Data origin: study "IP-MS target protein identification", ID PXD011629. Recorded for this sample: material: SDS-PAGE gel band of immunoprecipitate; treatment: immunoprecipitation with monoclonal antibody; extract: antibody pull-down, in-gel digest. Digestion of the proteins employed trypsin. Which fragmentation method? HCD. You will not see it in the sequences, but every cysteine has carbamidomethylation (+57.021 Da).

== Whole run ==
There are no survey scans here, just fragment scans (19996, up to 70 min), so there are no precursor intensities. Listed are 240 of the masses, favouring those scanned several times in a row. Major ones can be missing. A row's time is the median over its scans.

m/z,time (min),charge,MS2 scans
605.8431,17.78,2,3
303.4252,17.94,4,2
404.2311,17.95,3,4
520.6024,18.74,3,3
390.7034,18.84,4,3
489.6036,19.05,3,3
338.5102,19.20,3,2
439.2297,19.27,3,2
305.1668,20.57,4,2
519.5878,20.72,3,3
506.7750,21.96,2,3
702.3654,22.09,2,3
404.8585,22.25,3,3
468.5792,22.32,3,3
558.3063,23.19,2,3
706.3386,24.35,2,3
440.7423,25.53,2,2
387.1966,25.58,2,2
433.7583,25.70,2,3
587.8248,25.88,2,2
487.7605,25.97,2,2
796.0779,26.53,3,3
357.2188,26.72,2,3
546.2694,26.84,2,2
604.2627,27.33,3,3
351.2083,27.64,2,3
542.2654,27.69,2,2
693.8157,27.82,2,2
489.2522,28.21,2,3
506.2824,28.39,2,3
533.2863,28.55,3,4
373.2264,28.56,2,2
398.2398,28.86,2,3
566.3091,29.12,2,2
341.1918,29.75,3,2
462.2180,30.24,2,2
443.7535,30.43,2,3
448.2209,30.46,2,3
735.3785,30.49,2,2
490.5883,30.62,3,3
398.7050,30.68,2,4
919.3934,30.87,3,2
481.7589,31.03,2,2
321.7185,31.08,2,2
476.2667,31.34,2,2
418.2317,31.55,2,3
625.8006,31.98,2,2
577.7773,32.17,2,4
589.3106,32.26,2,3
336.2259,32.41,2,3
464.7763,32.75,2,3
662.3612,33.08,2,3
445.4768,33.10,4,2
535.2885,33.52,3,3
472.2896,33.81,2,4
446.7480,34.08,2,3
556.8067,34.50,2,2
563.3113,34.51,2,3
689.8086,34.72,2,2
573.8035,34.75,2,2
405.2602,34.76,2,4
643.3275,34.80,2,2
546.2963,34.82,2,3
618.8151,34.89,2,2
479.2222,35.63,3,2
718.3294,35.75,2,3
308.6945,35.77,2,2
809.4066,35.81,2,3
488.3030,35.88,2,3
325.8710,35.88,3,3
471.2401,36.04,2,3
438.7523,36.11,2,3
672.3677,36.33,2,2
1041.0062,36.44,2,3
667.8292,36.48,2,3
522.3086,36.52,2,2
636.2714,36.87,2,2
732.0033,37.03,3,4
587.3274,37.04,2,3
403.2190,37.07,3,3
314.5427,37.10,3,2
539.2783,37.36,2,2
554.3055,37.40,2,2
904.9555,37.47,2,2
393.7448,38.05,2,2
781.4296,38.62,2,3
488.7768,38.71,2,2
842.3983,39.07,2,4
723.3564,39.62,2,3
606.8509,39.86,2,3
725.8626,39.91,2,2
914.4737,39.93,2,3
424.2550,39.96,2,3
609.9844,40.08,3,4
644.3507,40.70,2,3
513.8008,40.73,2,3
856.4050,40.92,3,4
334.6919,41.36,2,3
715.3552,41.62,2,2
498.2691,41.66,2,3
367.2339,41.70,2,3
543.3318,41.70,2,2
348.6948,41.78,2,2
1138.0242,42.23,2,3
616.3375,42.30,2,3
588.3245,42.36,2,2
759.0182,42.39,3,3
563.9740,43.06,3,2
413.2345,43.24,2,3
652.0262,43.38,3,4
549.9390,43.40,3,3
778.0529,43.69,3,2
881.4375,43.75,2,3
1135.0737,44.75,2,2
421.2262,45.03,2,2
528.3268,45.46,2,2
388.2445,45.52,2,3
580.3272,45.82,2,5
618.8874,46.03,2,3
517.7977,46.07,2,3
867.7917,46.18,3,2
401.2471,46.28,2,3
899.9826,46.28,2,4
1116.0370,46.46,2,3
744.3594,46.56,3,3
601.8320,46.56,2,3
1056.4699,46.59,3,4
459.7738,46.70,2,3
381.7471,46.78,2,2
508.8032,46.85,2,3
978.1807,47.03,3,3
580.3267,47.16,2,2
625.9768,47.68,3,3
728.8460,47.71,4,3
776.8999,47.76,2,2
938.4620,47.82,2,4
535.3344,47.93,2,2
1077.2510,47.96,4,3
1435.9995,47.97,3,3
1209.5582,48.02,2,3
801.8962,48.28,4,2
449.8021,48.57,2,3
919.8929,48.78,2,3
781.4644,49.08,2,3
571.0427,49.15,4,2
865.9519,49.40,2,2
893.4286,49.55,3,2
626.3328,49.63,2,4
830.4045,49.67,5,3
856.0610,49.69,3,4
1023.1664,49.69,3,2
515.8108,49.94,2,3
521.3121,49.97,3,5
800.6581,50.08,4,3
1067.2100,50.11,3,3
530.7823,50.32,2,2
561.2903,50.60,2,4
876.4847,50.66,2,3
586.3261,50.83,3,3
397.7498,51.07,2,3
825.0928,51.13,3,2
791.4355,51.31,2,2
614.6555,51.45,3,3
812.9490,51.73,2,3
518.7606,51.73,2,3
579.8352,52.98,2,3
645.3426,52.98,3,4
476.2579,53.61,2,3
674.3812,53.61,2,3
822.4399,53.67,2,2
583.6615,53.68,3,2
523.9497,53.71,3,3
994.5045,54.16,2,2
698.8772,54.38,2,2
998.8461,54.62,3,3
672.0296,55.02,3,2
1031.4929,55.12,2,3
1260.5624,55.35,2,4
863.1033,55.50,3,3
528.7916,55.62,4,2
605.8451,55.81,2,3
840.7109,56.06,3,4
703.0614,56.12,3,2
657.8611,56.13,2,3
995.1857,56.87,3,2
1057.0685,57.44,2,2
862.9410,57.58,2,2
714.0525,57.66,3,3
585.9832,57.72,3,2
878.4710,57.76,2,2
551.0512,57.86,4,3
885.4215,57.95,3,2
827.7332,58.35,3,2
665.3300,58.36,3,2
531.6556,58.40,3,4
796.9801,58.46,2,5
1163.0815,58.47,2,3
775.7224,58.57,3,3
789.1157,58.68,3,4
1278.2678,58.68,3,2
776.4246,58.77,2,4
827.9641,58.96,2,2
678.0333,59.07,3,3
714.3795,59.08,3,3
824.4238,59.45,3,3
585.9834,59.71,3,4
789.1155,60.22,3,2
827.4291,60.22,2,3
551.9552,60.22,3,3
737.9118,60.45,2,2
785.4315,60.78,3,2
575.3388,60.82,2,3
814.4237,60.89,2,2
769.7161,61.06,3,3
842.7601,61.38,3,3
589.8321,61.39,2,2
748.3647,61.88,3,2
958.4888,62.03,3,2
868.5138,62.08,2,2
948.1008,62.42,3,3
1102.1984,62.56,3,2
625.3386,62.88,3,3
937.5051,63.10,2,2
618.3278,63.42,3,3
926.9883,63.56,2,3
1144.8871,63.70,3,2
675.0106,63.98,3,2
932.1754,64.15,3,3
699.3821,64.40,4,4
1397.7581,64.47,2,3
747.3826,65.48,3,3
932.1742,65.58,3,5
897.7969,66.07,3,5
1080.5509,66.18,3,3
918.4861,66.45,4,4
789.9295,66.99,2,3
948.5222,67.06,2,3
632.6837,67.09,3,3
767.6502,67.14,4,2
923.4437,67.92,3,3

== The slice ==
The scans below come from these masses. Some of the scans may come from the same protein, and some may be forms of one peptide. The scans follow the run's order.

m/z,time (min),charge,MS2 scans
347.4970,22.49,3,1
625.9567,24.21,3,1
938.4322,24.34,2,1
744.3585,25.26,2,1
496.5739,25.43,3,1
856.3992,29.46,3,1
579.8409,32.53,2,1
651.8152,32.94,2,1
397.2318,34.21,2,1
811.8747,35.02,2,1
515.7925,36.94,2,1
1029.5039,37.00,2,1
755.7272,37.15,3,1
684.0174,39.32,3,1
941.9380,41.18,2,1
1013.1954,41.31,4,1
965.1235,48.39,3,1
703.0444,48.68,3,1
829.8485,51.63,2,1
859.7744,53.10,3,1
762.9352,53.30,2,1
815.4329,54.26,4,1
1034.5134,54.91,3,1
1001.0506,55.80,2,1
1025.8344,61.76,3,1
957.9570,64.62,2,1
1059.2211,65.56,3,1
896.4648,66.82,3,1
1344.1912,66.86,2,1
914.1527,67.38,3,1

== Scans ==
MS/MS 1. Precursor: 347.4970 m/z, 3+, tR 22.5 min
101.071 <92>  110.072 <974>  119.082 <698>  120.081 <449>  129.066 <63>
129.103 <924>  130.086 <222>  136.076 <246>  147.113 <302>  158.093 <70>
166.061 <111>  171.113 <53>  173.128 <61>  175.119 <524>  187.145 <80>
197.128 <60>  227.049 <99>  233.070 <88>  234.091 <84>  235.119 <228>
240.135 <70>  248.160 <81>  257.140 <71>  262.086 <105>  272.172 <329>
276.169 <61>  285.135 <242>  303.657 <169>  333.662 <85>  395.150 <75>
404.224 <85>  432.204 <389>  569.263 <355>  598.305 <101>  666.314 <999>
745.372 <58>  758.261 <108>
Likeliest peptide: ITCPHCPR
Reliability: 99%
Protein: Ras-responsive element-binding protein 1 (RREB1, Q92766, Homo sapiens)
Annotated peaks:
- 666.314: y5
- 110.072: imm(H)
- 175.119: y1
- 432.204: y3
- 569.263: y4
- 272.172: y2
- 285.135: y4++
- 235.119: internal PH
- 262.086: internal TC
- 333.662: y5++
- 234.091: internal TC-CO
- 187.145: a2
- 395.150: internal CPH
- 158.093: y1-NH3
- 197.128: b2-H2O

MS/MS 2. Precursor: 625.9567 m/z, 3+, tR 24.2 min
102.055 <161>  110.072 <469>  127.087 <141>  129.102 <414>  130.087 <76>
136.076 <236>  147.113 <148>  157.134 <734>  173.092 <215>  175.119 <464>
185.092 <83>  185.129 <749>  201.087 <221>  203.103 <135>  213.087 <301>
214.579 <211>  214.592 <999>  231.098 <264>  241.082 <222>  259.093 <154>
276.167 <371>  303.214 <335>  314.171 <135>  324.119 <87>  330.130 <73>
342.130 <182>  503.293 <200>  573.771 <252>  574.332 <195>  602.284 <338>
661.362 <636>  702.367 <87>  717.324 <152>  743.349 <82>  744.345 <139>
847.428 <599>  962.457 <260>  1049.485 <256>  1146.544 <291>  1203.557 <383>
Likeliest peptide: LAEETEGPSDGESAAEKR
Reliability: 99%
Protein: Ras-responsive element-binding protein 1 (RREB1, Q92766, Homo sapiens)
Annotated peaks:
- 185.129: b2
- 157.134: a2
- 661.362: y6
- 847.428: y8
- 175.119: y1
- 1203.557: y12
- 602.284: y12++
- 303.214: y2
- 213.087: internal ET-H2O
- 1146.544: y11
- 231.098: internal ET
- 962.457: y9
- 1049.485: y10
- 573.771: y11++
- 241.082: internal EE-H2O
- 201.087: internal AE
- 173.092: internal AE-CO
- 503.293: y4
- 574.332: y5
- 102.055: imm(E)
- 259.093: internal EE
- 717.324: y14++
- 314.171: b3
- 203.103: internal ET-CO
- 185.092: internal PS
- 330.130: internal AEE

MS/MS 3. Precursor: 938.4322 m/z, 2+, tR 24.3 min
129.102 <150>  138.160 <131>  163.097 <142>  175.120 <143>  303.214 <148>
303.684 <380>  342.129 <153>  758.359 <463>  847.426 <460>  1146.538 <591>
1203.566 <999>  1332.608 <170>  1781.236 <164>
The same neutral mass as scan 2, at another charge and at about the same time. Recurring here: scan 2's y1, y2, y8, y11 and y12.
Likeliest peptide: LAEETEGPSDGESAAEKR
Reliability: 90%
Protein: Ras-responsive element-binding protein 1 (RREB1, Q92766, Homo sapiens)
Annotated peaks:
- 1203.566: y12
- 1146.538: y11
- 847.426: y8
- 1332.608: y13
- 303.214: y2
- 175.120: y1

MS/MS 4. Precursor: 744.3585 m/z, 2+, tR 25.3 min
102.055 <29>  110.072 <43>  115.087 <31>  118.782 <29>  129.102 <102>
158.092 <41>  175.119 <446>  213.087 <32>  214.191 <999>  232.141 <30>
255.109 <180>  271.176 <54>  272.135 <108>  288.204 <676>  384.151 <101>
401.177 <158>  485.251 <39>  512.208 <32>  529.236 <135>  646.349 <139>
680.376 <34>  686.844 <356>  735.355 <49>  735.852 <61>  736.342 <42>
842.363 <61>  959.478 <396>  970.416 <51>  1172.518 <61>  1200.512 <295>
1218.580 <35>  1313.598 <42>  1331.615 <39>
Likeliest peptide: DREQPSEGATELR
Reliability: 99%
Protein: Ras-responsive element-binding protein 1 (RREB1, Q92766, Homo sapiens)
Annotated peaks:
- 288.204: y2
- 175.119: y1
- 959.478: y9
- 686.844: y12++
- 1200.512: b11
- 255.109: b2-NH3
- 401.177: b3
- 646.349: y6
- 529.236: b4
- 272.135: b2
- 384.151: b3-NH3
- 1172.518: a11
- 735.852: parent-H2O++ isotope
- 842.363: b7
- 271.176: y2-NH3
- 970.416: b9
- 735.355: parent-H2O++
- 1313.598: b12
- 158.092: y1-NH3
- 512.208: b4-NH3
- 102.055: imm(E)

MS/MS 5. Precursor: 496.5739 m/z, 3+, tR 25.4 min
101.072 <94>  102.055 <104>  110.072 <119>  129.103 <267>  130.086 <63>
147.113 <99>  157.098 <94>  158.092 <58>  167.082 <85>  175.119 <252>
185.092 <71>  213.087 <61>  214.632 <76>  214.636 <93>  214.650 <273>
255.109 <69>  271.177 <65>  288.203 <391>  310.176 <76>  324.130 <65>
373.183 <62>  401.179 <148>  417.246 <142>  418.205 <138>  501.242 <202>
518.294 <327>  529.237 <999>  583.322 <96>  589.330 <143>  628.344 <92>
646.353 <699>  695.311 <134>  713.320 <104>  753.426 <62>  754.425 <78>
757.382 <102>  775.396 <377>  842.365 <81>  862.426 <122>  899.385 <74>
The same neutral mass as scan 4, in a different charge state and at about the same time. The peaks in common include scan 4's b3, b4, b7, y1, y2 and y6.
Likeliest peptide: DREQPSEGATELR
Reliability: 99%
Protein: Ras-responsive element-binding protein 1 (RREB1, Q92766, Homo sapiens)
Annotated peaks:
- 529.237: b4
- 646.353: y6
- 288.203: y2
- 775.396: y7
- 518.294: y4
- 175.119: y1
- 501.242: a4
- 401.179: b3
- 589.330: y5
- 417.246: y3
- 695.311: b6-H2O
- 862.426: y8
- 713.320: b6
- 102.055: imm(E)
- 757.382: y7-H2O
- 157.098: internal PS-CO
- 101.072: imm(Q)
- 628.344: y6-H2O
- 167.082: internal PS-H2O
- 842.365: b7
- 899.385: b8
- 185.092: internal PS
- 255.109: b2-NH3
- 271.177: y2-NH3
- 373.183: a3
- 158.092: y1-NH3

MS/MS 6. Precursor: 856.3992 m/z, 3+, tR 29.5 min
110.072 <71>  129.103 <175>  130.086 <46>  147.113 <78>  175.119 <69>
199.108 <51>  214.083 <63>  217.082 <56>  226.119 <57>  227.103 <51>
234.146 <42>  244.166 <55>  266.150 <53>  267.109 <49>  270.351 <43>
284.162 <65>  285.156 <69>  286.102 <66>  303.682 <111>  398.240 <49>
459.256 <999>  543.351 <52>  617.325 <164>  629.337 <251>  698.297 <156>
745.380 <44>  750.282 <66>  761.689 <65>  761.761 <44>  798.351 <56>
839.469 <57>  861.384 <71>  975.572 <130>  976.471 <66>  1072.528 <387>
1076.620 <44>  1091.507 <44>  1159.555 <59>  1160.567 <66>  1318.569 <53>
Likeliest peptide: ESSEPPAPASSPEAASPTEQGPAGTSK
Reliability: 90%
Protein: Ras-responsive element-binding protein 1 (RREB1, Q92766, Homo sapiens)
Annotated peaks:
- 1072.528: y11
- 129.103: y1-H2O
- 617.325: y7
- 698.297: b7
- 147.113: y1
- 1160.567: y12 isotope
- 286.102: b3-H2O
- 1159.555: y12
- 226.119: internal GPA
- 217.082: b2
- 266.150: internal PPA
- 130.086: y1-NH3
- 745.380: y8
- 234.146: y2

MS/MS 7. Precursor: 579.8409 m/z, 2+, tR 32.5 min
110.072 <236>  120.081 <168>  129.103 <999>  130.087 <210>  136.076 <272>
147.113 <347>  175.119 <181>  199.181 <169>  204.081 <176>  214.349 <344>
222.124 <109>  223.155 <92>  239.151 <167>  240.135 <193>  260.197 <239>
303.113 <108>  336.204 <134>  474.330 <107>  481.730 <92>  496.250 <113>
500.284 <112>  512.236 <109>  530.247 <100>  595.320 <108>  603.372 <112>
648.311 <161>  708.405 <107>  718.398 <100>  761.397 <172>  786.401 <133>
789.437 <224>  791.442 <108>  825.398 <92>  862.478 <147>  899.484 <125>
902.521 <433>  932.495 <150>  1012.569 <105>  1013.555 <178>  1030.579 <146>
Likeliest peptide: KQLADETLLK
Reliability: 99%
Protein: Lamin-B1 (LMNB1, P20700, Homo sapiens)
Annotated peaks:
- 129.103: y1-H2O
- 902.521: y8
- 147.113: y1
- 260.197: y2
- 789.437: y7
- 130.087: y1-NH3
- 240.135: b2-NH3
- 1013.555: y9-NH3
- 239.151: b2-H2O
- 1030.579: y9
- 786.401: b7
- 899.484: b8
- 603.372: y5
- 474.330: y4
- 1012.569: b9
- 718.398: y6

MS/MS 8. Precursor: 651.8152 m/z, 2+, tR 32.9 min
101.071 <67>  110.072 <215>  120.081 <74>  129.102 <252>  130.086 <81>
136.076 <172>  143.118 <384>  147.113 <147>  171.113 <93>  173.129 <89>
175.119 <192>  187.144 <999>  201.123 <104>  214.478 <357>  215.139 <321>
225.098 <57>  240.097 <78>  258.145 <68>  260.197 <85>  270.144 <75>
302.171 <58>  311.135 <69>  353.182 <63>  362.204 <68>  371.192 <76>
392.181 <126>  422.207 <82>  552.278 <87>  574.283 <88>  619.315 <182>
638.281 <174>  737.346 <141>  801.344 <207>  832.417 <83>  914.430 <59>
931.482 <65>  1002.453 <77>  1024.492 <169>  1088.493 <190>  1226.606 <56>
Likeliest peptide: TLSSLYSEM[Oxidation]QK
Reliability: 99%
Protein: Osteopetrosis-associated transmembrane protein 1 (OSTM1, Q86WC4, Homo sapiens)
Annotated peaks:
- 187.144: a2
- 215.139: b2
- 129.102: y1-H2O
- 801.344: y6
- 1088.493: y9
- 638.281: y5
- 136.076: imm(Y)
- 1024.492: y9-CH4SO
- 147.113: y1
- 737.346: y6-CH4SO
- 201.123: internal LS
- 173.129: internal LS-CO
- 574.283: y5-CH4SO
- 422.207: y3
- 130.086: y1-NH3
- 371.192: b4-H2O
- 311.135: y5-NH3++
- 258.145: y2-NH3
- 101.071: imm(Q)
- 914.430: y7
- 302.171: b3

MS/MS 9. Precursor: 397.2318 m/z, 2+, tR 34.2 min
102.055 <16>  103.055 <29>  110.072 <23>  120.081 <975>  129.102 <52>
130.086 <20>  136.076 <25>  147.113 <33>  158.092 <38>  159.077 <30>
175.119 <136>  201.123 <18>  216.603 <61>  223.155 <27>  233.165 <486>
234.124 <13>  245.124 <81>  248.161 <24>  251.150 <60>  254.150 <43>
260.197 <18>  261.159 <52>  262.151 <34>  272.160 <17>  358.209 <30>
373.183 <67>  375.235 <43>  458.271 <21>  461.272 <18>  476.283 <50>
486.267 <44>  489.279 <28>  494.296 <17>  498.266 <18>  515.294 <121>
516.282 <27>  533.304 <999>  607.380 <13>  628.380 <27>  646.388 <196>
Likeliest peptide: FLGTLSR
Reliability: 99%
Protein: Ras-responsive element-binding protein 1 (RREB1, Q92766, Homo sapiens)
Annotated peaks:
- 533.304: y5
- 120.081: imm(F)
- 233.165: a2
- 646.388: y6
- 175.119: y1
- 515.294: y5-H2O
- 245.124: y2-NH3
- 261.159: b2
- 476.283: y4
- 254.150: internal LGT-H2O
- 375.235: y3
- 158.092: y1-NH3
- 262.151: y2
- 358.209: y3-NH3
- 159.077: internal GT
- 516.282: y5-NH3
- 628.380: y6-H2O
- 458.271: y4-H2O
- 201.123: internal LS
- 272.160: internal LGT

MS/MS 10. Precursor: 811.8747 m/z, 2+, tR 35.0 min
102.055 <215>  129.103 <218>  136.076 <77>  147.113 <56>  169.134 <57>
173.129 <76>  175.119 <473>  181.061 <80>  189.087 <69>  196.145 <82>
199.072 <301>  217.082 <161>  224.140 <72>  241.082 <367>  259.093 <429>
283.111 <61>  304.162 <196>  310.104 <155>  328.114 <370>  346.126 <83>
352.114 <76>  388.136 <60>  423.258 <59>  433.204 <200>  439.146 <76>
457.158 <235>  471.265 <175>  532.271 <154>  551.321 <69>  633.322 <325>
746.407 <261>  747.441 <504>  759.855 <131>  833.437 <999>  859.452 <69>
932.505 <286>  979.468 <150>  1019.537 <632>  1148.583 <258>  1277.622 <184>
Likeliest peptide: ESEEESVSLTVEER
Reliability: 99%
Protein: a variant or close relative of Lysine-specific demethylase 6A (KDM6A, O15550, Homo sapiens)
Annotated peaks:
- 833.437: y7
- 1019.537: y9
- 175.119: y1
- 259.093: internal EE
- 328.114: b3-H2O
- 241.082: internal EE-H2O
- 633.322: y5
- 199.072: b2-H2O
- 932.505: y8
- 746.407: y6
- 1148.583: y10
- 457.158: b4-H2O
- 102.055: a1
- 433.204: y3
- 304.162: y2
- 1277.622: y11
- 217.082: b2
- 532.271: y4
- 346.126: b3
- 189.087: a2
- 388.136: internal EEE

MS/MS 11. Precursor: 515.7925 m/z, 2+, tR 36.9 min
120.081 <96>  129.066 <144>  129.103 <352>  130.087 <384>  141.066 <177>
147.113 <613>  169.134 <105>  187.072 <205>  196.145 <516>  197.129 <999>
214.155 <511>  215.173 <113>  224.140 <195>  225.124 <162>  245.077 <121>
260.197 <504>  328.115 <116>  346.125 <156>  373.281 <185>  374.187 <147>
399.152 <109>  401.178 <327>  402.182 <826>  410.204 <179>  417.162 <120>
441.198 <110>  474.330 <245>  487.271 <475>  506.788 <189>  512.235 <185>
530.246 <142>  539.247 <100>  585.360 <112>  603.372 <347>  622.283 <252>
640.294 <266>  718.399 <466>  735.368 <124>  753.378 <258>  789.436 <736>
Relative to scan 7, the neutral mass is about 128.10 Da lighter. The peaks in common include scan 7's y1, y2, y4, y5, y6 and y7.
Likeliest peptide: QLADETLLK
Reliability: 99%
Protein: Lamin-B1 (LMNB1, P20700, Homo sapiens)
Annotated peaks:
- 789.436: y7
- 147.113: y1
- 214.155: a2
- 260.197: y2
- 718.399: y6
- 130.087: y1-NH3
- 129.103: y1-H2O
- 603.372: y5
- 640.294: b6-H2O
- 753.378: b7-H2O
- 474.330: y4
- 187.072: internal AD
- 224.140: b2-H2O
- 506.788: parent-H2O++
- 373.281: y3
- 410.204: b4-H2O
- 225.124: b2-NH3
- 346.125: internal DET
- 245.077: internal DE
- 417.162: internal ADET
- 328.115: internal DET-H2O
- 585.360: y5-H2O
- 539.247: b5-H2O

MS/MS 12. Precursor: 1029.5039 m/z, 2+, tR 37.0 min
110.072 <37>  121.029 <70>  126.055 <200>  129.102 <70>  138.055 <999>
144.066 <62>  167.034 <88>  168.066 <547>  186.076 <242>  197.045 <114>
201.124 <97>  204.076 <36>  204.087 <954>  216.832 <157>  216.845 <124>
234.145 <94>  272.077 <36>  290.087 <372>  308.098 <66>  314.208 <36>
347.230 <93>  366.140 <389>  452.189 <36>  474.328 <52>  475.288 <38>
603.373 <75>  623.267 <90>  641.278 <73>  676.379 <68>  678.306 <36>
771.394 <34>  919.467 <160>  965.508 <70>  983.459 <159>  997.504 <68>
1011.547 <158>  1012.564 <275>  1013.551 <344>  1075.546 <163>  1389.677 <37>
Likeliest peptide: SILAM[Oxidation]HAQDPQM[Oxidation]LDQLSK
Reliability: 90%
Protein: LIM domain-binding protein 1 (LDB1, Q86U70, Homo sapiens) (or a close relative)
Annotated peaks:
- 1075.546: y9
- 919.467: b9-CH4SO
- 983.459: b9
- 1011.547: y9-CH4SO
- 201.124: b2
- 234.145: y2
- 347.230: y3
- 129.102: y1-H2O
- 997.504: parent-CH4SO++
- 676.379: b7-CH4SO
- 475.288: y4
- 1389.677: y12
- 110.072: imm(H)
- 678.306: b12++
- 314.208: b3

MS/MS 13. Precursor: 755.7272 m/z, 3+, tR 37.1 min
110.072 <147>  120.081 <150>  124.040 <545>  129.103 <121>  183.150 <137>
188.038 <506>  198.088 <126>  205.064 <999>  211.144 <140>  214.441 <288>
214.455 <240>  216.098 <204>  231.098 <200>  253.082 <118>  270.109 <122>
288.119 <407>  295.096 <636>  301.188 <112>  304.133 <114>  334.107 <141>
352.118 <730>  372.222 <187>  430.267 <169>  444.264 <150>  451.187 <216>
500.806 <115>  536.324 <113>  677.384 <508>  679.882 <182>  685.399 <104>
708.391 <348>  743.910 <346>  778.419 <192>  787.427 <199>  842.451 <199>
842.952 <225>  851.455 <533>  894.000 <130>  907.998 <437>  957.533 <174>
Likeliest peptide: SKRPAHPILATADGASQLVGM[Oxidation]E
Reliability: 99%
Protein: Ras-responsive element-binding protein 1 (RREB1, Q92766, Homo sapiens)
Annotated peaks:
- 205.064: internal GM[Oxidation]
- 352.118: y3
- 295.096: y2
- 851.455: b17++
- 677.384: b6
- 907.998: b18++
- 288.119: y3-CH4SO
- 708.391: b14++
- 743.910: b15++
- 842.952: b17-H2O++ isotope
- 451.187: y4
- 216.098: internal SQ
- 231.098: y2-CH4SO
- 787.427: b16++
- 842.451: b17-H2O++
- 778.419: b16-H2O++
- 679.882: b13++
- 957.533: b19++
- 444.264: b8++
- 110.072: imm(H)
- 334.107: y3-H2O
- 211.144: internal PI
- 183.150: internal PI-CO
- 198.088: internal SQ-H2O
- 500.806: b9++
- 304.133: internal VGM[Oxidation]
- 536.324: b10++

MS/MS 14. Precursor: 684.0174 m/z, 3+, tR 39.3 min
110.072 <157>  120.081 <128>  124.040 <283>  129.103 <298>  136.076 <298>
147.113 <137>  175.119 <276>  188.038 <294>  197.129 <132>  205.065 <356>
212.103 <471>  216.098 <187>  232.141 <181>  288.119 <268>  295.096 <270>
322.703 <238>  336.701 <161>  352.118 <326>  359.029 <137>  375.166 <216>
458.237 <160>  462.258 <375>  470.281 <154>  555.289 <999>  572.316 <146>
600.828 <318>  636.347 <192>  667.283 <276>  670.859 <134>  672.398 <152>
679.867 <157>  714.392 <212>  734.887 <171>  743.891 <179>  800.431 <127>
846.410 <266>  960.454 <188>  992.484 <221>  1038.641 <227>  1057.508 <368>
Relative to scan 13, this peptide measures about 215.13 Da lighter. Recurring here: that scan's y2 and y3. Moved by the same mass, divided by the ion's charge: scan 13's b6 to 462.258 (b4 here), b8++ to 336.701 (b6++ here), b13++ to 572.316 (b11++ here), b14++ to 600.828 (b12++ here), b15++ to 636.347 (b13++ here).
Likeliest peptide: RPAHPILATADGASQLVGM[Oxidation]E
Reliability: 99%
Protein: Ras-responsive element-binding protein 1 (RREB1, Q92766, Homo sapiens)
Annotated peaks:
- 462.258: b4
- 352.118: y3
- 600.828: b12++
- 295.096: y2
- 288.119: y3-CH4SO
- 636.347: b13++
- 216.098: internal GAS
- 743.891: b15++
- 734.887: b15-H2O++
- 336.701: b6++
- 110.072: imm(H)
- 679.867: b14++
- 470.281: b9-H2O++
- 672.398: b6
- 572.316: b11++
- 670.859: b14-H2O++
- 800.431: b16++

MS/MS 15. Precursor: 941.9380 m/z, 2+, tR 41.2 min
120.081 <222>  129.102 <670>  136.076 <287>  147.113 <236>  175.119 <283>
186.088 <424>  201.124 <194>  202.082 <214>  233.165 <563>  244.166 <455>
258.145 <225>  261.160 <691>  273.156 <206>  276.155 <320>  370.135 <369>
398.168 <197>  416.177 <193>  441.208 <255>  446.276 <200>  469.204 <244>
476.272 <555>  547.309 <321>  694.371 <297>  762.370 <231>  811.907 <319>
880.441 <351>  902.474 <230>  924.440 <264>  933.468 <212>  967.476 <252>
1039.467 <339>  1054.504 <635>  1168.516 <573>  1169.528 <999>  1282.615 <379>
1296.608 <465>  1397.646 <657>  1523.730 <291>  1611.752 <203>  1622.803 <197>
Likeliest peptide: ANSGGVDLDSSGEFASIEK
Reliability: 99%
Protein: Ras-responsive element-binding protein 1 (RREB1, Q92766, Homo sapiens)
Annotated peaks:
- 1169.528: y11
- 129.102: y1-H2O
- 1397.646: y13
- 1054.504: y10
- 476.272: y4
- 186.088: b2
- 1282.615: y12
- 370.135: b5-NH3
- 880.441: y8
- 547.309: y5
- 276.155: y2
- 694.371: y6
- 967.476: y9
- 469.204: b6-NH3
- 147.113: y1
- 258.145: y2-H2O
- 120.081: imm(F)
- 202.082: internal NS
- 201.124: internal SI
Likely co-fragmented peptide: IFVGGIKEDTEEYNLR, 2+, precursor 941.98. Ions: y1 175.119, b2 261.160, y7 924.440, y8 1039.467, y9 1168.516, y10 1296.608, y13 1523.730, y14 1622.803

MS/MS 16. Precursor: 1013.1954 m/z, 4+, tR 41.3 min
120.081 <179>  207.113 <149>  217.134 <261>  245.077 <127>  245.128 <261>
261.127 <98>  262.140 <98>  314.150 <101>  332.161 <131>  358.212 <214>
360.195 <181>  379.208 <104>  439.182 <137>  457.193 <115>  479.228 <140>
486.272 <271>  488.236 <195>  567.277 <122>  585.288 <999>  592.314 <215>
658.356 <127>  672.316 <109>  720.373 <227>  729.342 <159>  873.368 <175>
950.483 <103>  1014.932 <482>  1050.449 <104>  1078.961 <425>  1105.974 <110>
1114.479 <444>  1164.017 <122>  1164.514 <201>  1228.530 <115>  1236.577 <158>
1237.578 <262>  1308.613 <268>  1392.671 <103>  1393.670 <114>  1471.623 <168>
Likeliest peptide: FSPFLQTAEDNTQDEVAGAPADHHGPSDEEQGSPPEDK
Reliability: 90%
Protein: Ras-responsive element-binding protein 1 (RREB1, Q92766, Homo sapiens)
Annotated peaks:
- 585.288: y5
- 1014.932: y19++
- 1114.479: y22++
- 1078.961: y21++
- 486.272: internal PFLQ
- 217.134: internal PF-CO
- 245.128: internal PF
- 720.373: b6
- 592.314: b5
- 358.212: internal PFL
- 1164.514: y23++ isotope
- 488.236: y4
- 120.081: imm(F)
- 873.368: y16++
- 1471.623: y14
- 729.342: y7
- 207.113: a2
- 479.228: b4
- 439.182: internal PPED
- 332.161: b3
- 245.077: internal ED
- 658.356: internal PFLQTA
- 567.277: y5-H2O
- 1164.017: y23++
- 1228.530: y24++
- 1105.974: y22-NH3++
- 672.316: y6
- 1050.449: y20++
- 314.150: b3-H2O
- 262.140: y2

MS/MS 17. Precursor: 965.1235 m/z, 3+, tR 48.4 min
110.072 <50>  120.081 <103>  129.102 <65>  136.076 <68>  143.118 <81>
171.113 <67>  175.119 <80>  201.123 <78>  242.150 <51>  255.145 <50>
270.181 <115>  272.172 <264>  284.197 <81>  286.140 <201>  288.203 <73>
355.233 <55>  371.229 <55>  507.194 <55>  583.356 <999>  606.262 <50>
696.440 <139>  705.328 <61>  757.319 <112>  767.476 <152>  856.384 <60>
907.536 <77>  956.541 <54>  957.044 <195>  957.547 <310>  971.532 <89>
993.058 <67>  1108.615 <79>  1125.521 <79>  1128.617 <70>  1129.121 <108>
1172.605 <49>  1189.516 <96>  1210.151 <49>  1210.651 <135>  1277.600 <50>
Likeliest peptide: VGLFAEM[Oxidation]THFQAEEDGGSGM[Oxidation]ALPTLPR
Reliability: 90%
Protein: Rho guanine nucleotide exchange factor 2 (ARHGEF2, Q92974, Homo sapiens)
Annotated peaks:
- 583.356: y5
- 272.172: y2
- 767.476: y7
- 696.440: y6
- 270.181: b3
- 120.081: imm(F)
- 971.532: y9
- 143.118: internal GL-CO
- 175.119: y1
- 1108.615: y12-CH4SO
- 907.536: y9-CH4SO
- 171.113: internal GL
- 129.102: a2
- 255.145: y2-NH3
- 110.072: imm(H)
- 1277.600: b11
- 1172.605: y12

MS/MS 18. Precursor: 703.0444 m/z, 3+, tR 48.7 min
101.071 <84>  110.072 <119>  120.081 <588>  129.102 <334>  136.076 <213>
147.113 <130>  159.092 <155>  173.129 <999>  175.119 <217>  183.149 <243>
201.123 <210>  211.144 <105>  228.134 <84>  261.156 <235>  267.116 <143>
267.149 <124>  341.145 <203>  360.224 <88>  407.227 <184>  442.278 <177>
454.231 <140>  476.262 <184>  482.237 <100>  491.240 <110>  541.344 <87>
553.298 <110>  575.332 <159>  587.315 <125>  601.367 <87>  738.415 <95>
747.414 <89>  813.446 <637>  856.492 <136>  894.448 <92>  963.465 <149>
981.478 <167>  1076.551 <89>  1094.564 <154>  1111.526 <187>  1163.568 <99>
Likeliest peptide: TVPLAGHVGFDSLPDQLVNK
Reliability: 90%
Protein: Septin-6 (SEPTIN6, Q14141, Homo sapiens)
Annotated peaks:
- 173.129: a2
- 813.446: y7
- 120.081: imm(F)
- 129.102: y1-H2O
- 183.149: internal PL-CO
- 261.156: y2
- 201.123: b2
- 341.145: internal PDQ
- 407.227: y7++
- 476.262: internal PLAGH
- 575.332: internal PLAGHV
- 1094.564: b11
- 454.231: internal LPDQ
- 147.113: y1
- 110.072: imm(H)
- 553.298: internal PDQLV
- 211.144: internal PL
- 1076.551: b11-H2O
- 360.224: y3
- 601.367: y5
- 101.071: imm(Q)

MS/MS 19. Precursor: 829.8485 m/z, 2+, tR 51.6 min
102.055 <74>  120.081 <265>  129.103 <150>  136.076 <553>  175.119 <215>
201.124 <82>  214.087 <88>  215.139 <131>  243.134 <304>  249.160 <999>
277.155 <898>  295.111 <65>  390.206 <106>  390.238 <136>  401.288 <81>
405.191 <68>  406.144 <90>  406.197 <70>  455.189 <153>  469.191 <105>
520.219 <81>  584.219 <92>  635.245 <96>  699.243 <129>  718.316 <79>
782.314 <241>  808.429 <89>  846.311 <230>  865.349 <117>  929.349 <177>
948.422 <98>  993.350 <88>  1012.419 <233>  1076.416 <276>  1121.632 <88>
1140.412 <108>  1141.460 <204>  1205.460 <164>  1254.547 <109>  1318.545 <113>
Likeliest peptide: LYLEFM[Oxidation]FDDMM[Dioxidation]R
Reliability: 45%
Other possibilities: LYLEFM[Oxidation]FDDM[Dioxidation]MR (prob. 45%)
These differ only in where the modification sits.
Protein: LIM domain-binding protein 1 (LDB1, Q86U70, Homo sapiens) (or a close relative)
Annotated peaks for the first candidate:
- 249.160: a2
- 277.155: b2
- 136.076: imm(Y)
- 243.134: internal LE
- 1076.416: y8-CH4SO
- 120.081: imm(F)
- 846.311: y6
- 175.119: y1
- 929.349: y7-CH4SO
- 1205.460: y9-CH4SO
- 390.238: b3
- 215.139: internal LE-CO
- 699.243: y5
- 1318.545: y10-CH4SO
- 1140.412: y8
- 390.206: internal LEF
- 469.191: y3
- 584.219: y4
- 993.350: y7
- 102.055: imm(E)
- 406.197: internal YLE
- 295.111: internal FM[Oxidation]

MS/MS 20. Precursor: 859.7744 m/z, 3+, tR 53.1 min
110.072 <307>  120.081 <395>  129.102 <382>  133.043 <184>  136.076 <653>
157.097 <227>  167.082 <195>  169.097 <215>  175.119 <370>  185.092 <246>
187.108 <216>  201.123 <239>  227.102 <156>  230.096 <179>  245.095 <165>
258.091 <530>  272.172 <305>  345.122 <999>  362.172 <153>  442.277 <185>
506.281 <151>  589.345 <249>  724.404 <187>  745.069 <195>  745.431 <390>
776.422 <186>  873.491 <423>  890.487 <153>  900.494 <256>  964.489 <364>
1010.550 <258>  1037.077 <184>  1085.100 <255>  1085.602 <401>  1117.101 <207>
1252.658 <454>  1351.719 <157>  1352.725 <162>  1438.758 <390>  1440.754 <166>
Likeliest peptide: CPSPPM[Oxidation]INLISVGGQHQGVFGLPR
Reliability: 99%
Protein: Palmitoyl-protein thioesterase 1 (PPT1, P50897, Homo sapiens)
Annotated peaks:
- 345.122: b3
- 258.091: b2
- 1252.658: y12
- 873.491: y8
- 1085.602: y21-CH4SO++ isotope
- 120.081: imm(F)
- 745.431: y7
- 1438.758: y14
- 129.102: internal VG-CO
- 175.119: y1
- 110.072: imm(H)
- 272.172: y2
- 1010.550: y9
- 1085.100: y21-CH4SO++
- 589.345: y5
- 185.092: internal PS
- 201.123: internal IS
- 157.097: internal VG
- 187.108: internal SV
- 169.097: internal SV-H2O
- 1117.101: y21++
- 167.082: internal PS-H2O
- 745.069: y21+++
- 776.422: y15++
- 442.277: y4
- 133.043: a1
- 230.096: a2
- 245.095: internal PM[Oxidation]
- 1352.725: y13 isotope
- 1351.719: y13

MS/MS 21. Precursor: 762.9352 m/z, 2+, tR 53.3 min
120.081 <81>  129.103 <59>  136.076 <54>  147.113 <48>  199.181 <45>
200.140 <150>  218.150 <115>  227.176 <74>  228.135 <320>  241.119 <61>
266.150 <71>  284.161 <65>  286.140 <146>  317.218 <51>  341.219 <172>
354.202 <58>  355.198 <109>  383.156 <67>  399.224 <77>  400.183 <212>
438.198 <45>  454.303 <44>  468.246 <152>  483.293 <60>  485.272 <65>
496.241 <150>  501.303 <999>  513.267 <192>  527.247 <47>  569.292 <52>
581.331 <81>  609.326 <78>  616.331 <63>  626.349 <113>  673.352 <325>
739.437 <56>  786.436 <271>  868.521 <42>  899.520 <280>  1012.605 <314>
Likeliest peptide: GDINILLIGDPSVAK
Reliability: 99%
Protein: DNA replication licensing factor MCM3 (MCM3, P25205, Homo sapiens)
Annotated peaks:
- 501.303: y5
- 673.352: y7
- 228.135: internal IN
- 1012.605: y10
- 899.520: y9
- 786.436: y8
- 400.183: b4
- 513.267: b5
- 341.219: internal INI
- 496.241: b5-NH3
- 200.140: y2-H2O
- 286.140: b3
- 218.150: y2
- 626.349: b6
- 355.198: internal PSVA
- 609.326: b6-NH3
- 399.224: internal LIGD
- 227.176: internal IL
- 266.150: internal PSV-H2O
- 383.156: b4-NH3
- 284.161: internal PSV
- 485.272: a5
- 616.331: y6
- 483.293: y5-H2O
- 129.103: y1-H2O
- 739.437: b7
- 317.218: y3
- 147.113: y1
- 199.181: internal IL-CO
- 454.303: internal INIL

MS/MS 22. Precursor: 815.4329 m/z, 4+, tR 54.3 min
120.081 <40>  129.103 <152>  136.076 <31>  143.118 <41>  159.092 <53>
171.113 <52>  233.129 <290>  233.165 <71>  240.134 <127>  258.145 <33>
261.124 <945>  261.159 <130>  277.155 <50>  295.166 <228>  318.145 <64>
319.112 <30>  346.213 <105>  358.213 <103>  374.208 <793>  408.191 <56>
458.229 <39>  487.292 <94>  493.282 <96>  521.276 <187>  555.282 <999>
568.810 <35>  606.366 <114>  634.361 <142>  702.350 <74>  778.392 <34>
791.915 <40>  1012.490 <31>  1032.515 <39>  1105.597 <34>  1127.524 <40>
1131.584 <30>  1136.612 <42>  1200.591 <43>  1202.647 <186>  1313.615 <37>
Likeliest peptide: LPGALM[Oxidation]HTLPAAQM[Oxidation]VITDLSAPEERPAALGR
Reliability: 50%
Protein: Solute carrier family 67 member A1 (SLC67A1, Q96BI1, Homo sapiens), if the peptide is right
Annotated peaks:
- 1202.647: y23-H2O++
- 487.292: y5
- 791.915: y15++

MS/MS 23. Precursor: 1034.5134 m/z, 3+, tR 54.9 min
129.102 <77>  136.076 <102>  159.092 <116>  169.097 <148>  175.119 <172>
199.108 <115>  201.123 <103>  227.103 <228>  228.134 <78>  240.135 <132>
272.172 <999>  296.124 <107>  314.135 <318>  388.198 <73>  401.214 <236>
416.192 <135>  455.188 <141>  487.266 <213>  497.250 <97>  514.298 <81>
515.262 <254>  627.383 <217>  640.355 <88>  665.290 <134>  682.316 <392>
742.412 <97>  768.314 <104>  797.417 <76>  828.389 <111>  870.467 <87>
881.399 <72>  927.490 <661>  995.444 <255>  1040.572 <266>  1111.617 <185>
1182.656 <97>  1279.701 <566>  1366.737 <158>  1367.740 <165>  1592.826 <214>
Likeliest peptide: VTAGWPSEPGQGDLNPESPAALGQDLLEPR
Reliability: 99%
Protein: Ras-responsive element-binding protein 1 (RREB1, Q92766, Homo sapiens)
Annotated peaks:
- 272.172: y2
- 927.490: y8
- 1279.701: y12
- 314.135: internal PSE
- 1040.572: y9
- 515.262: b5
- 401.214: y3
- 227.103: internal EP
- 627.383: y5
- 1592.826: y15
- 487.266: a5
- 1111.617: y10
- 175.119: y1
- 1367.740: y13 isotope
- 1366.737: y13
- 169.097: internal PA
- 455.188: internal PGQGD
- 416.192: internal TAGW
- 240.135: internal PAA
- 159.092: imm(W)
- 199.108: internal EP-CO
- 828.389: b8
- 296.124: internal PSE-H2O
- 201.123: b2
- 497.250: b5-H2O
- 1182.656: y11
- 742.412: y6
- 640.355: y12++
- 870.467: y7
- 514.298: y4
- 228.134: internal LN

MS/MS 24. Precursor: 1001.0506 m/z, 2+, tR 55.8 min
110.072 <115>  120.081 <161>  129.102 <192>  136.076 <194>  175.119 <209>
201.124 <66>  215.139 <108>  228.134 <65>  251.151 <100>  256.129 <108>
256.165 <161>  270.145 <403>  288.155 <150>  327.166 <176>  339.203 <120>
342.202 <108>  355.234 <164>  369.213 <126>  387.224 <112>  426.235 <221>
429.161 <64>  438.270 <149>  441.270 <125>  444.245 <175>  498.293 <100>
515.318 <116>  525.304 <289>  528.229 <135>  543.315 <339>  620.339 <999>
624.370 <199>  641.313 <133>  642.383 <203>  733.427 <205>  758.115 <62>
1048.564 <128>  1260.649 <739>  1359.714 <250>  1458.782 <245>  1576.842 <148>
Likeliest peptide: SSLVGVVVPDTDVLPSFAAK
Reliability: 90%
Protein: Long-chain-fatty-acid--CoA ligase 5 (ACSL5, Q9ULC5, Homo sapiens)
Annotated peaks:
- 620.339: y6
- 1260.649: y12
- 270.145: b3-H2O
- 543.315: b6
- 525.304: b6-H2O
- 1359.714: y13
- 1458.782: y14
- 426.235: b5-H2O
- 733.427: y7
- 642.383: b7
- 624.370: b7-H2O
- 129.102: y1-H2O
- 444.245: b5
- 355.234: internal VGVV
- 120.081: imm(F)
- 256.165: internal VGV
- 288.155: b3
- 528.229: internal PDTDV
- 641.313: internal PDTDVL
- 1048.564: y10
- 369.213: b4-H2O
- 515.318: a6
- 387.224: b4
- 201.124: y2-NH3
- 429.161: internal PDTD

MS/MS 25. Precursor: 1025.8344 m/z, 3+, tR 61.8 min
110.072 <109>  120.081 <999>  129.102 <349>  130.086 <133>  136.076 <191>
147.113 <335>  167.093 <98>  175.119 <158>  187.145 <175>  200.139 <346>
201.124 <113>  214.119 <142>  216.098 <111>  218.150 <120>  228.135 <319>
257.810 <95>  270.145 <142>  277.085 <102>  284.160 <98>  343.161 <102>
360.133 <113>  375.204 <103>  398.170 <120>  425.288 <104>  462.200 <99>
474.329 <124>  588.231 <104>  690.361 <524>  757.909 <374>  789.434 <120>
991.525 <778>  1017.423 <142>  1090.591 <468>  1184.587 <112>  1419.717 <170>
Likeliest peptide: TLM[Oxidation]EDVENSFFLNVNSQVTTVCQALAK via the M+1 peak
Reliability: 90%
Protein: Palmitoyl-protein thioesterase 1 (PPT1, P50897, Homo sapiens)
Annotated peaks:
- 120.081: imm(F)
- 991.525: y9
- 690.361: y6
- 1090.591: y10
- 129.102: y1-H2O
- 200.139: y2-H2O
- 147.113: y1
- 228.135: internal LN
- 187.145: a2
- 1419.717: y13
- 214.119: internal NV
- 1017.423: b9-H2O
- 130.086: y1-NH3
- 789.434: y7
- 218.150: y2
- 360.133: internal CQA
- 201.124: y2-NH3
- 216.098: internal SQ
- 588.231: b5-H2O
- 375.204: internal FLN
- 343.161: internal VEN
- 277.085: internal M[Oxidation]E
- 462.200: internal TTVC

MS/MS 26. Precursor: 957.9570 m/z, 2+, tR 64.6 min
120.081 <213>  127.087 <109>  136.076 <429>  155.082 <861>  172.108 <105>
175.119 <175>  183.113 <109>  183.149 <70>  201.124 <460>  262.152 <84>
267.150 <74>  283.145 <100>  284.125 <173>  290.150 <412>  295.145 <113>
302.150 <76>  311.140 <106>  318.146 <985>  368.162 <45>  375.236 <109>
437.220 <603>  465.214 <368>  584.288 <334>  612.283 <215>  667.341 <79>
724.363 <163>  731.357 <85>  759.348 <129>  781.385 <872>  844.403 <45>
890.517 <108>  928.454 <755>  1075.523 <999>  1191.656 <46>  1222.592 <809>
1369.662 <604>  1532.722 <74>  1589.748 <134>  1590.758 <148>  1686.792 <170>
Likeliest peptide: EVPGYFFFFGGYELSR
Reliability: 99%
Protein: Mitochondrial ornithine transporter 1 (SLC25A15, Q9Y619, Homo sapiens) (or a close relative)
Annotated peaks:
- 1075.523: y9
- 318.146: internal PGY
- 781.385: y7
- 155.082: internal PG
- 1222.592: y10
- 928.454: y8
- 1369.662: y11
- 201.124: a2
- 136.076: imm(Y)
- 465.214: internal PGYF
- 612.283: internal PGYFF
- 120.081: imm(F)
- 175.119: y1
- 1686.792: y14
- 724.363: y6
- 1590.758: y13 isotope
- 1589.748: y13
- 759.348: internal PGYFFF
- 295.145: internal FF
- 375.236: y3
- 127.087: internal PG-CO
- 311.140: internal YF
- 283.145: internal YF-CO
- 262.152: y2
- 667.341: y5
- 1532.722: y12
- 267.150: internal FF-CO
- 368.162: internal GYF

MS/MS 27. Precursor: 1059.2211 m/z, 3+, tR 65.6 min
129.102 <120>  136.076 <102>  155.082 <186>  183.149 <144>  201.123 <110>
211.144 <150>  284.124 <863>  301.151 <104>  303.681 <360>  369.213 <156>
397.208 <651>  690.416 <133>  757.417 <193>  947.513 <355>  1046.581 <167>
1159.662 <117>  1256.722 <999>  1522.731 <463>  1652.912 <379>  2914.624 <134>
Likeliest peptide: none found

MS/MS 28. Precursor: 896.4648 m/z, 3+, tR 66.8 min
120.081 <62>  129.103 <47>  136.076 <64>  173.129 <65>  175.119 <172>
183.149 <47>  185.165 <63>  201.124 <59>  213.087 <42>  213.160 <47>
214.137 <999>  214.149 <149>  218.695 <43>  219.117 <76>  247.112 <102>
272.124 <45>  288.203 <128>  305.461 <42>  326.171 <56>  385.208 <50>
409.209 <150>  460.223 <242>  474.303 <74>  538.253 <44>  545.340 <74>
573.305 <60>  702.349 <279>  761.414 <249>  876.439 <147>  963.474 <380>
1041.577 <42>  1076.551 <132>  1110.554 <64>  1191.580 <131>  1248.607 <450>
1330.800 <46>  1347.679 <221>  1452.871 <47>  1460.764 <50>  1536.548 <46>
Likeliest peptide: M[Oxidation]VNVLEPDITVIVGDLSDSEASVLR
Reliability: 99%
Protein: Transmembrane protein with metallophosphoesterase domain (TMPPE, Q6ZT21, Homo sapiens)
Annotated peaks:
- 1248.607: y12
- 963.474: y9
- 702.349: b6
- 761.414: y7
- 460.223: b4
- 1347.679: y13
- 175.119: y1
- 876.439: y8
- 1076.551: y10
- 1191.580: y11
- 288.203: y2
- 247.112: b2
- 219.117: a2
- 545.340: y5
- 474.303: y4
- 173.129: internal TV-CO
- 1110.554: b10-H2O
- 185.165: internal VL-CO
- 573.305: b5
- 201.124: internal TV
- 326.171: internal PDI
- 1460.764: y14
- 385.208: internal IVGD
- 213.160: internal VL
- 272.124: internal VGD
- 213.087: internal PD

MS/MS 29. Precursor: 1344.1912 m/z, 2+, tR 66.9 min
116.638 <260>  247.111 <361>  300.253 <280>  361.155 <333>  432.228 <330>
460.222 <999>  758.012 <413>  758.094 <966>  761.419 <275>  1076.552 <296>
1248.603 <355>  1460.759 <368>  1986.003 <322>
The same neutral mass as scan 28, at another charge and at about the same time. The peaks in common include scan 28's b2, b4, y7, y10, y12 and y14.
Likeliest peptide: M[Oxidation]VNVLEPDITVIVGDLSDSEASVLR
Reliability: 90%
Protein: Transmembrane protein with metallophosphoesterase domain (TMPPE, Q6ZT21, Homo sapiens)
Annotated peaks:
- 460.222: b4
- 1460.759: y14
- 247.111: b2
- 1248.603: y12
- 361.155: b3
- 432.228: a4
- 1986.003: y19
- 1076.552: y10
- 761.419: y7

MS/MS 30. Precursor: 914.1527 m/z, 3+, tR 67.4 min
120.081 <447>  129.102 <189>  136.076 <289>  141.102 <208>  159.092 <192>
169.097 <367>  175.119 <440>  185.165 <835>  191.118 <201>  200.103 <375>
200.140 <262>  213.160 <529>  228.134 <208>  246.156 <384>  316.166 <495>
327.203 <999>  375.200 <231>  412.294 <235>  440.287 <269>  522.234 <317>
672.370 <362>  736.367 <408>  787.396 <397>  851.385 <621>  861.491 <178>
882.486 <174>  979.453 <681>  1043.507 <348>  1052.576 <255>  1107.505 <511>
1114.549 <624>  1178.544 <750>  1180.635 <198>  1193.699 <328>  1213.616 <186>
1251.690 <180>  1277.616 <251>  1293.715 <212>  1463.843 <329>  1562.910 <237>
Likeliest peptide: LVNLYGLLHGLQAAVAQQDTLM[Oxidation]EAR
Reliability: 99%
Protein: Rho guanine nucleotide exchange factor 2 (ARHGEF2, Q92974, Homo sapiens)
Annotated peaks:
- 327.203: b3
- 185.165: a2
- 1178.544: y10
- 979.453: y8
- 1114.549: y10-CH4SO
- 213.160: b2
- 1107.505: y9
- 175.119: y1
- 736.367: y6
- 787.396: y7-CH4SO
- 246.156: y2
- 200.103: internal QA
- 672.370: y6-CH4SO
- 1043.507: y9-CH4SO
- 1463.843: b14
- 1193.699: b11
- 522.234: y4
- 136.076: imm(Y)
- 440.287: b4
- 200.140: internal NL-CO
- 1277.616: y11
- 1562.910: b15
- 412.294: a4
- 375.200: y3
- 228.134: internal NL
- 1213.616: y11-CH4SO

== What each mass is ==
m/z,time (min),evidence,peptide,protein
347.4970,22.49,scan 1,ITCPHCPR,RREB1
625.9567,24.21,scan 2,LAEETEGPSDGESAAEKR,RREB1
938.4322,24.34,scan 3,LAEETEGPSDGESAAEKR,RREB1
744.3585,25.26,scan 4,DREQPSEGATELR,RREB1
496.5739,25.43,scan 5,DREQPSEGATELR,RREB1
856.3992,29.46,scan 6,ESSEPPAPASSPEAASPTEQGPAGTSK,RREB1
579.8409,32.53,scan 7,KQLADETLLK,LMNB1
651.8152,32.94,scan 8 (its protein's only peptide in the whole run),TLSSLYSEM[Oxidation]QK,OSTM1 (rests on one peptide)
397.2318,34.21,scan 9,FLGTLSR,RREB1
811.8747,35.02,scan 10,ESEEESVSLTVEER,a variant or close relative of KDM6A
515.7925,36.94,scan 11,QLADETLLK,LMNB1
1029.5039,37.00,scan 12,SILAM[Oxidation]HAQDPQM[Oxidation]LDQLSK,LDB1 (or a close relative)
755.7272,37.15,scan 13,SKRPAHPILATADGASQLVGM[Oxidation]E,RREB1
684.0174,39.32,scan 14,RPAHPILATADGASQLVGM[Oxidation]E,RREB1
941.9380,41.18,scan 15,ANSGGVDLDSSGEFASIEK,RREB1
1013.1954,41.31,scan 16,FSPFLQTAEDNTQDEVAGAPADHHGPSDEEQGSPPEDK,RREB1
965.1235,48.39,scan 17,VGLFAEM[Oxidation]THFQAEEDGGSGM[Oxidation]ALPTLPR,ARHGEF2
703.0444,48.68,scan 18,TVPLAGHVGFDSLPDQLVNK,SEPTIN6
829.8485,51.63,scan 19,LYLEFM[Oxidation]FDDMM[Dioxidation]R (site uncertain),LDB1 (or a close relative)
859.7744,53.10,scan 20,CPSPPM[Oxidation]INLISVGGQHQGVFGLPR,PPT1
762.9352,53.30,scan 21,GDINILLIGDPSVAK,MCM3
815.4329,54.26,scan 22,LPGALM[Oxidation]HTLPAAQM[Oxidation]VITDLSAPEERPAALGR (uncertain),"SLC67A1, if the peptide is right"
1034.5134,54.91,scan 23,VTAGWPSEPGQGDLNPESPAALGQDLLEPR,RREB1
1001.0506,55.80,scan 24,SSLVGVVVPDTDVLPSFAAK,ACSL5
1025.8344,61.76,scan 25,TLM[Oxidation]EDVENSFFLNVNSQVTTVCQALAK via the M+1 peak,PPT1
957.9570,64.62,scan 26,EVPGYFFFFGGYELSR,SLC25A15 (or a close relative)
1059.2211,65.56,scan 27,unlabelled,-
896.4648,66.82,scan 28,M[Oxidation]VNVLEPDITVIVGDLSDSEASVLR,TMPPE
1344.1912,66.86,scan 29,M[Oxidation]VNVLEPDITVIVGDLSDSEASVLR,TMPPE
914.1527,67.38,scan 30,LVNLYGLLHGLQAAVAQQDTLM[Oxidation]EAR,ARHGEF2

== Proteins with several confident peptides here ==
- Scans 1, 2, 3, 4, 5, 6, 9, 13, 14, 15, 16 and 23: 10 peptides of Ras-responsive element-binding protein 1 (RREB1, Q92766, Homo sapiens). These scans cover residues 1125-1151, 1165-1183, 1193-1230, 1246-1253, 1291-1303, 1404-1410, 1467-1484 and 1636-1687 of its 1687 residues.
- Scans 7 and 11: 2 peptides of Lamin-B1 (LMNB1, P20700, Homo sapiens). These scans cover residues 182-191 of its 586 residues.
- Scans 12 and 19: 2 peptides of LIM domain-binding protein 1 (LDB1, Q86U70, Homo sapiens). These scans cover residues 182-193 and 211-228 of its 411 residues. Each could also come from a close relative.
- Scans 17 and 30: 2 peptides of Rho guanine nucleotide exchange factor 2 (ARHGEF2, Q92974, Homo sapiens). These scans cover residues 612-638 and 742-766 of its 986 residues.
- Scans 20 and 25: 2 peptides of Palmitoyl-protein thioesterase 1 (PPT1, P50897, Homo sapiens). These scans cover residues 75-101 and 128-151 of its 306 residues.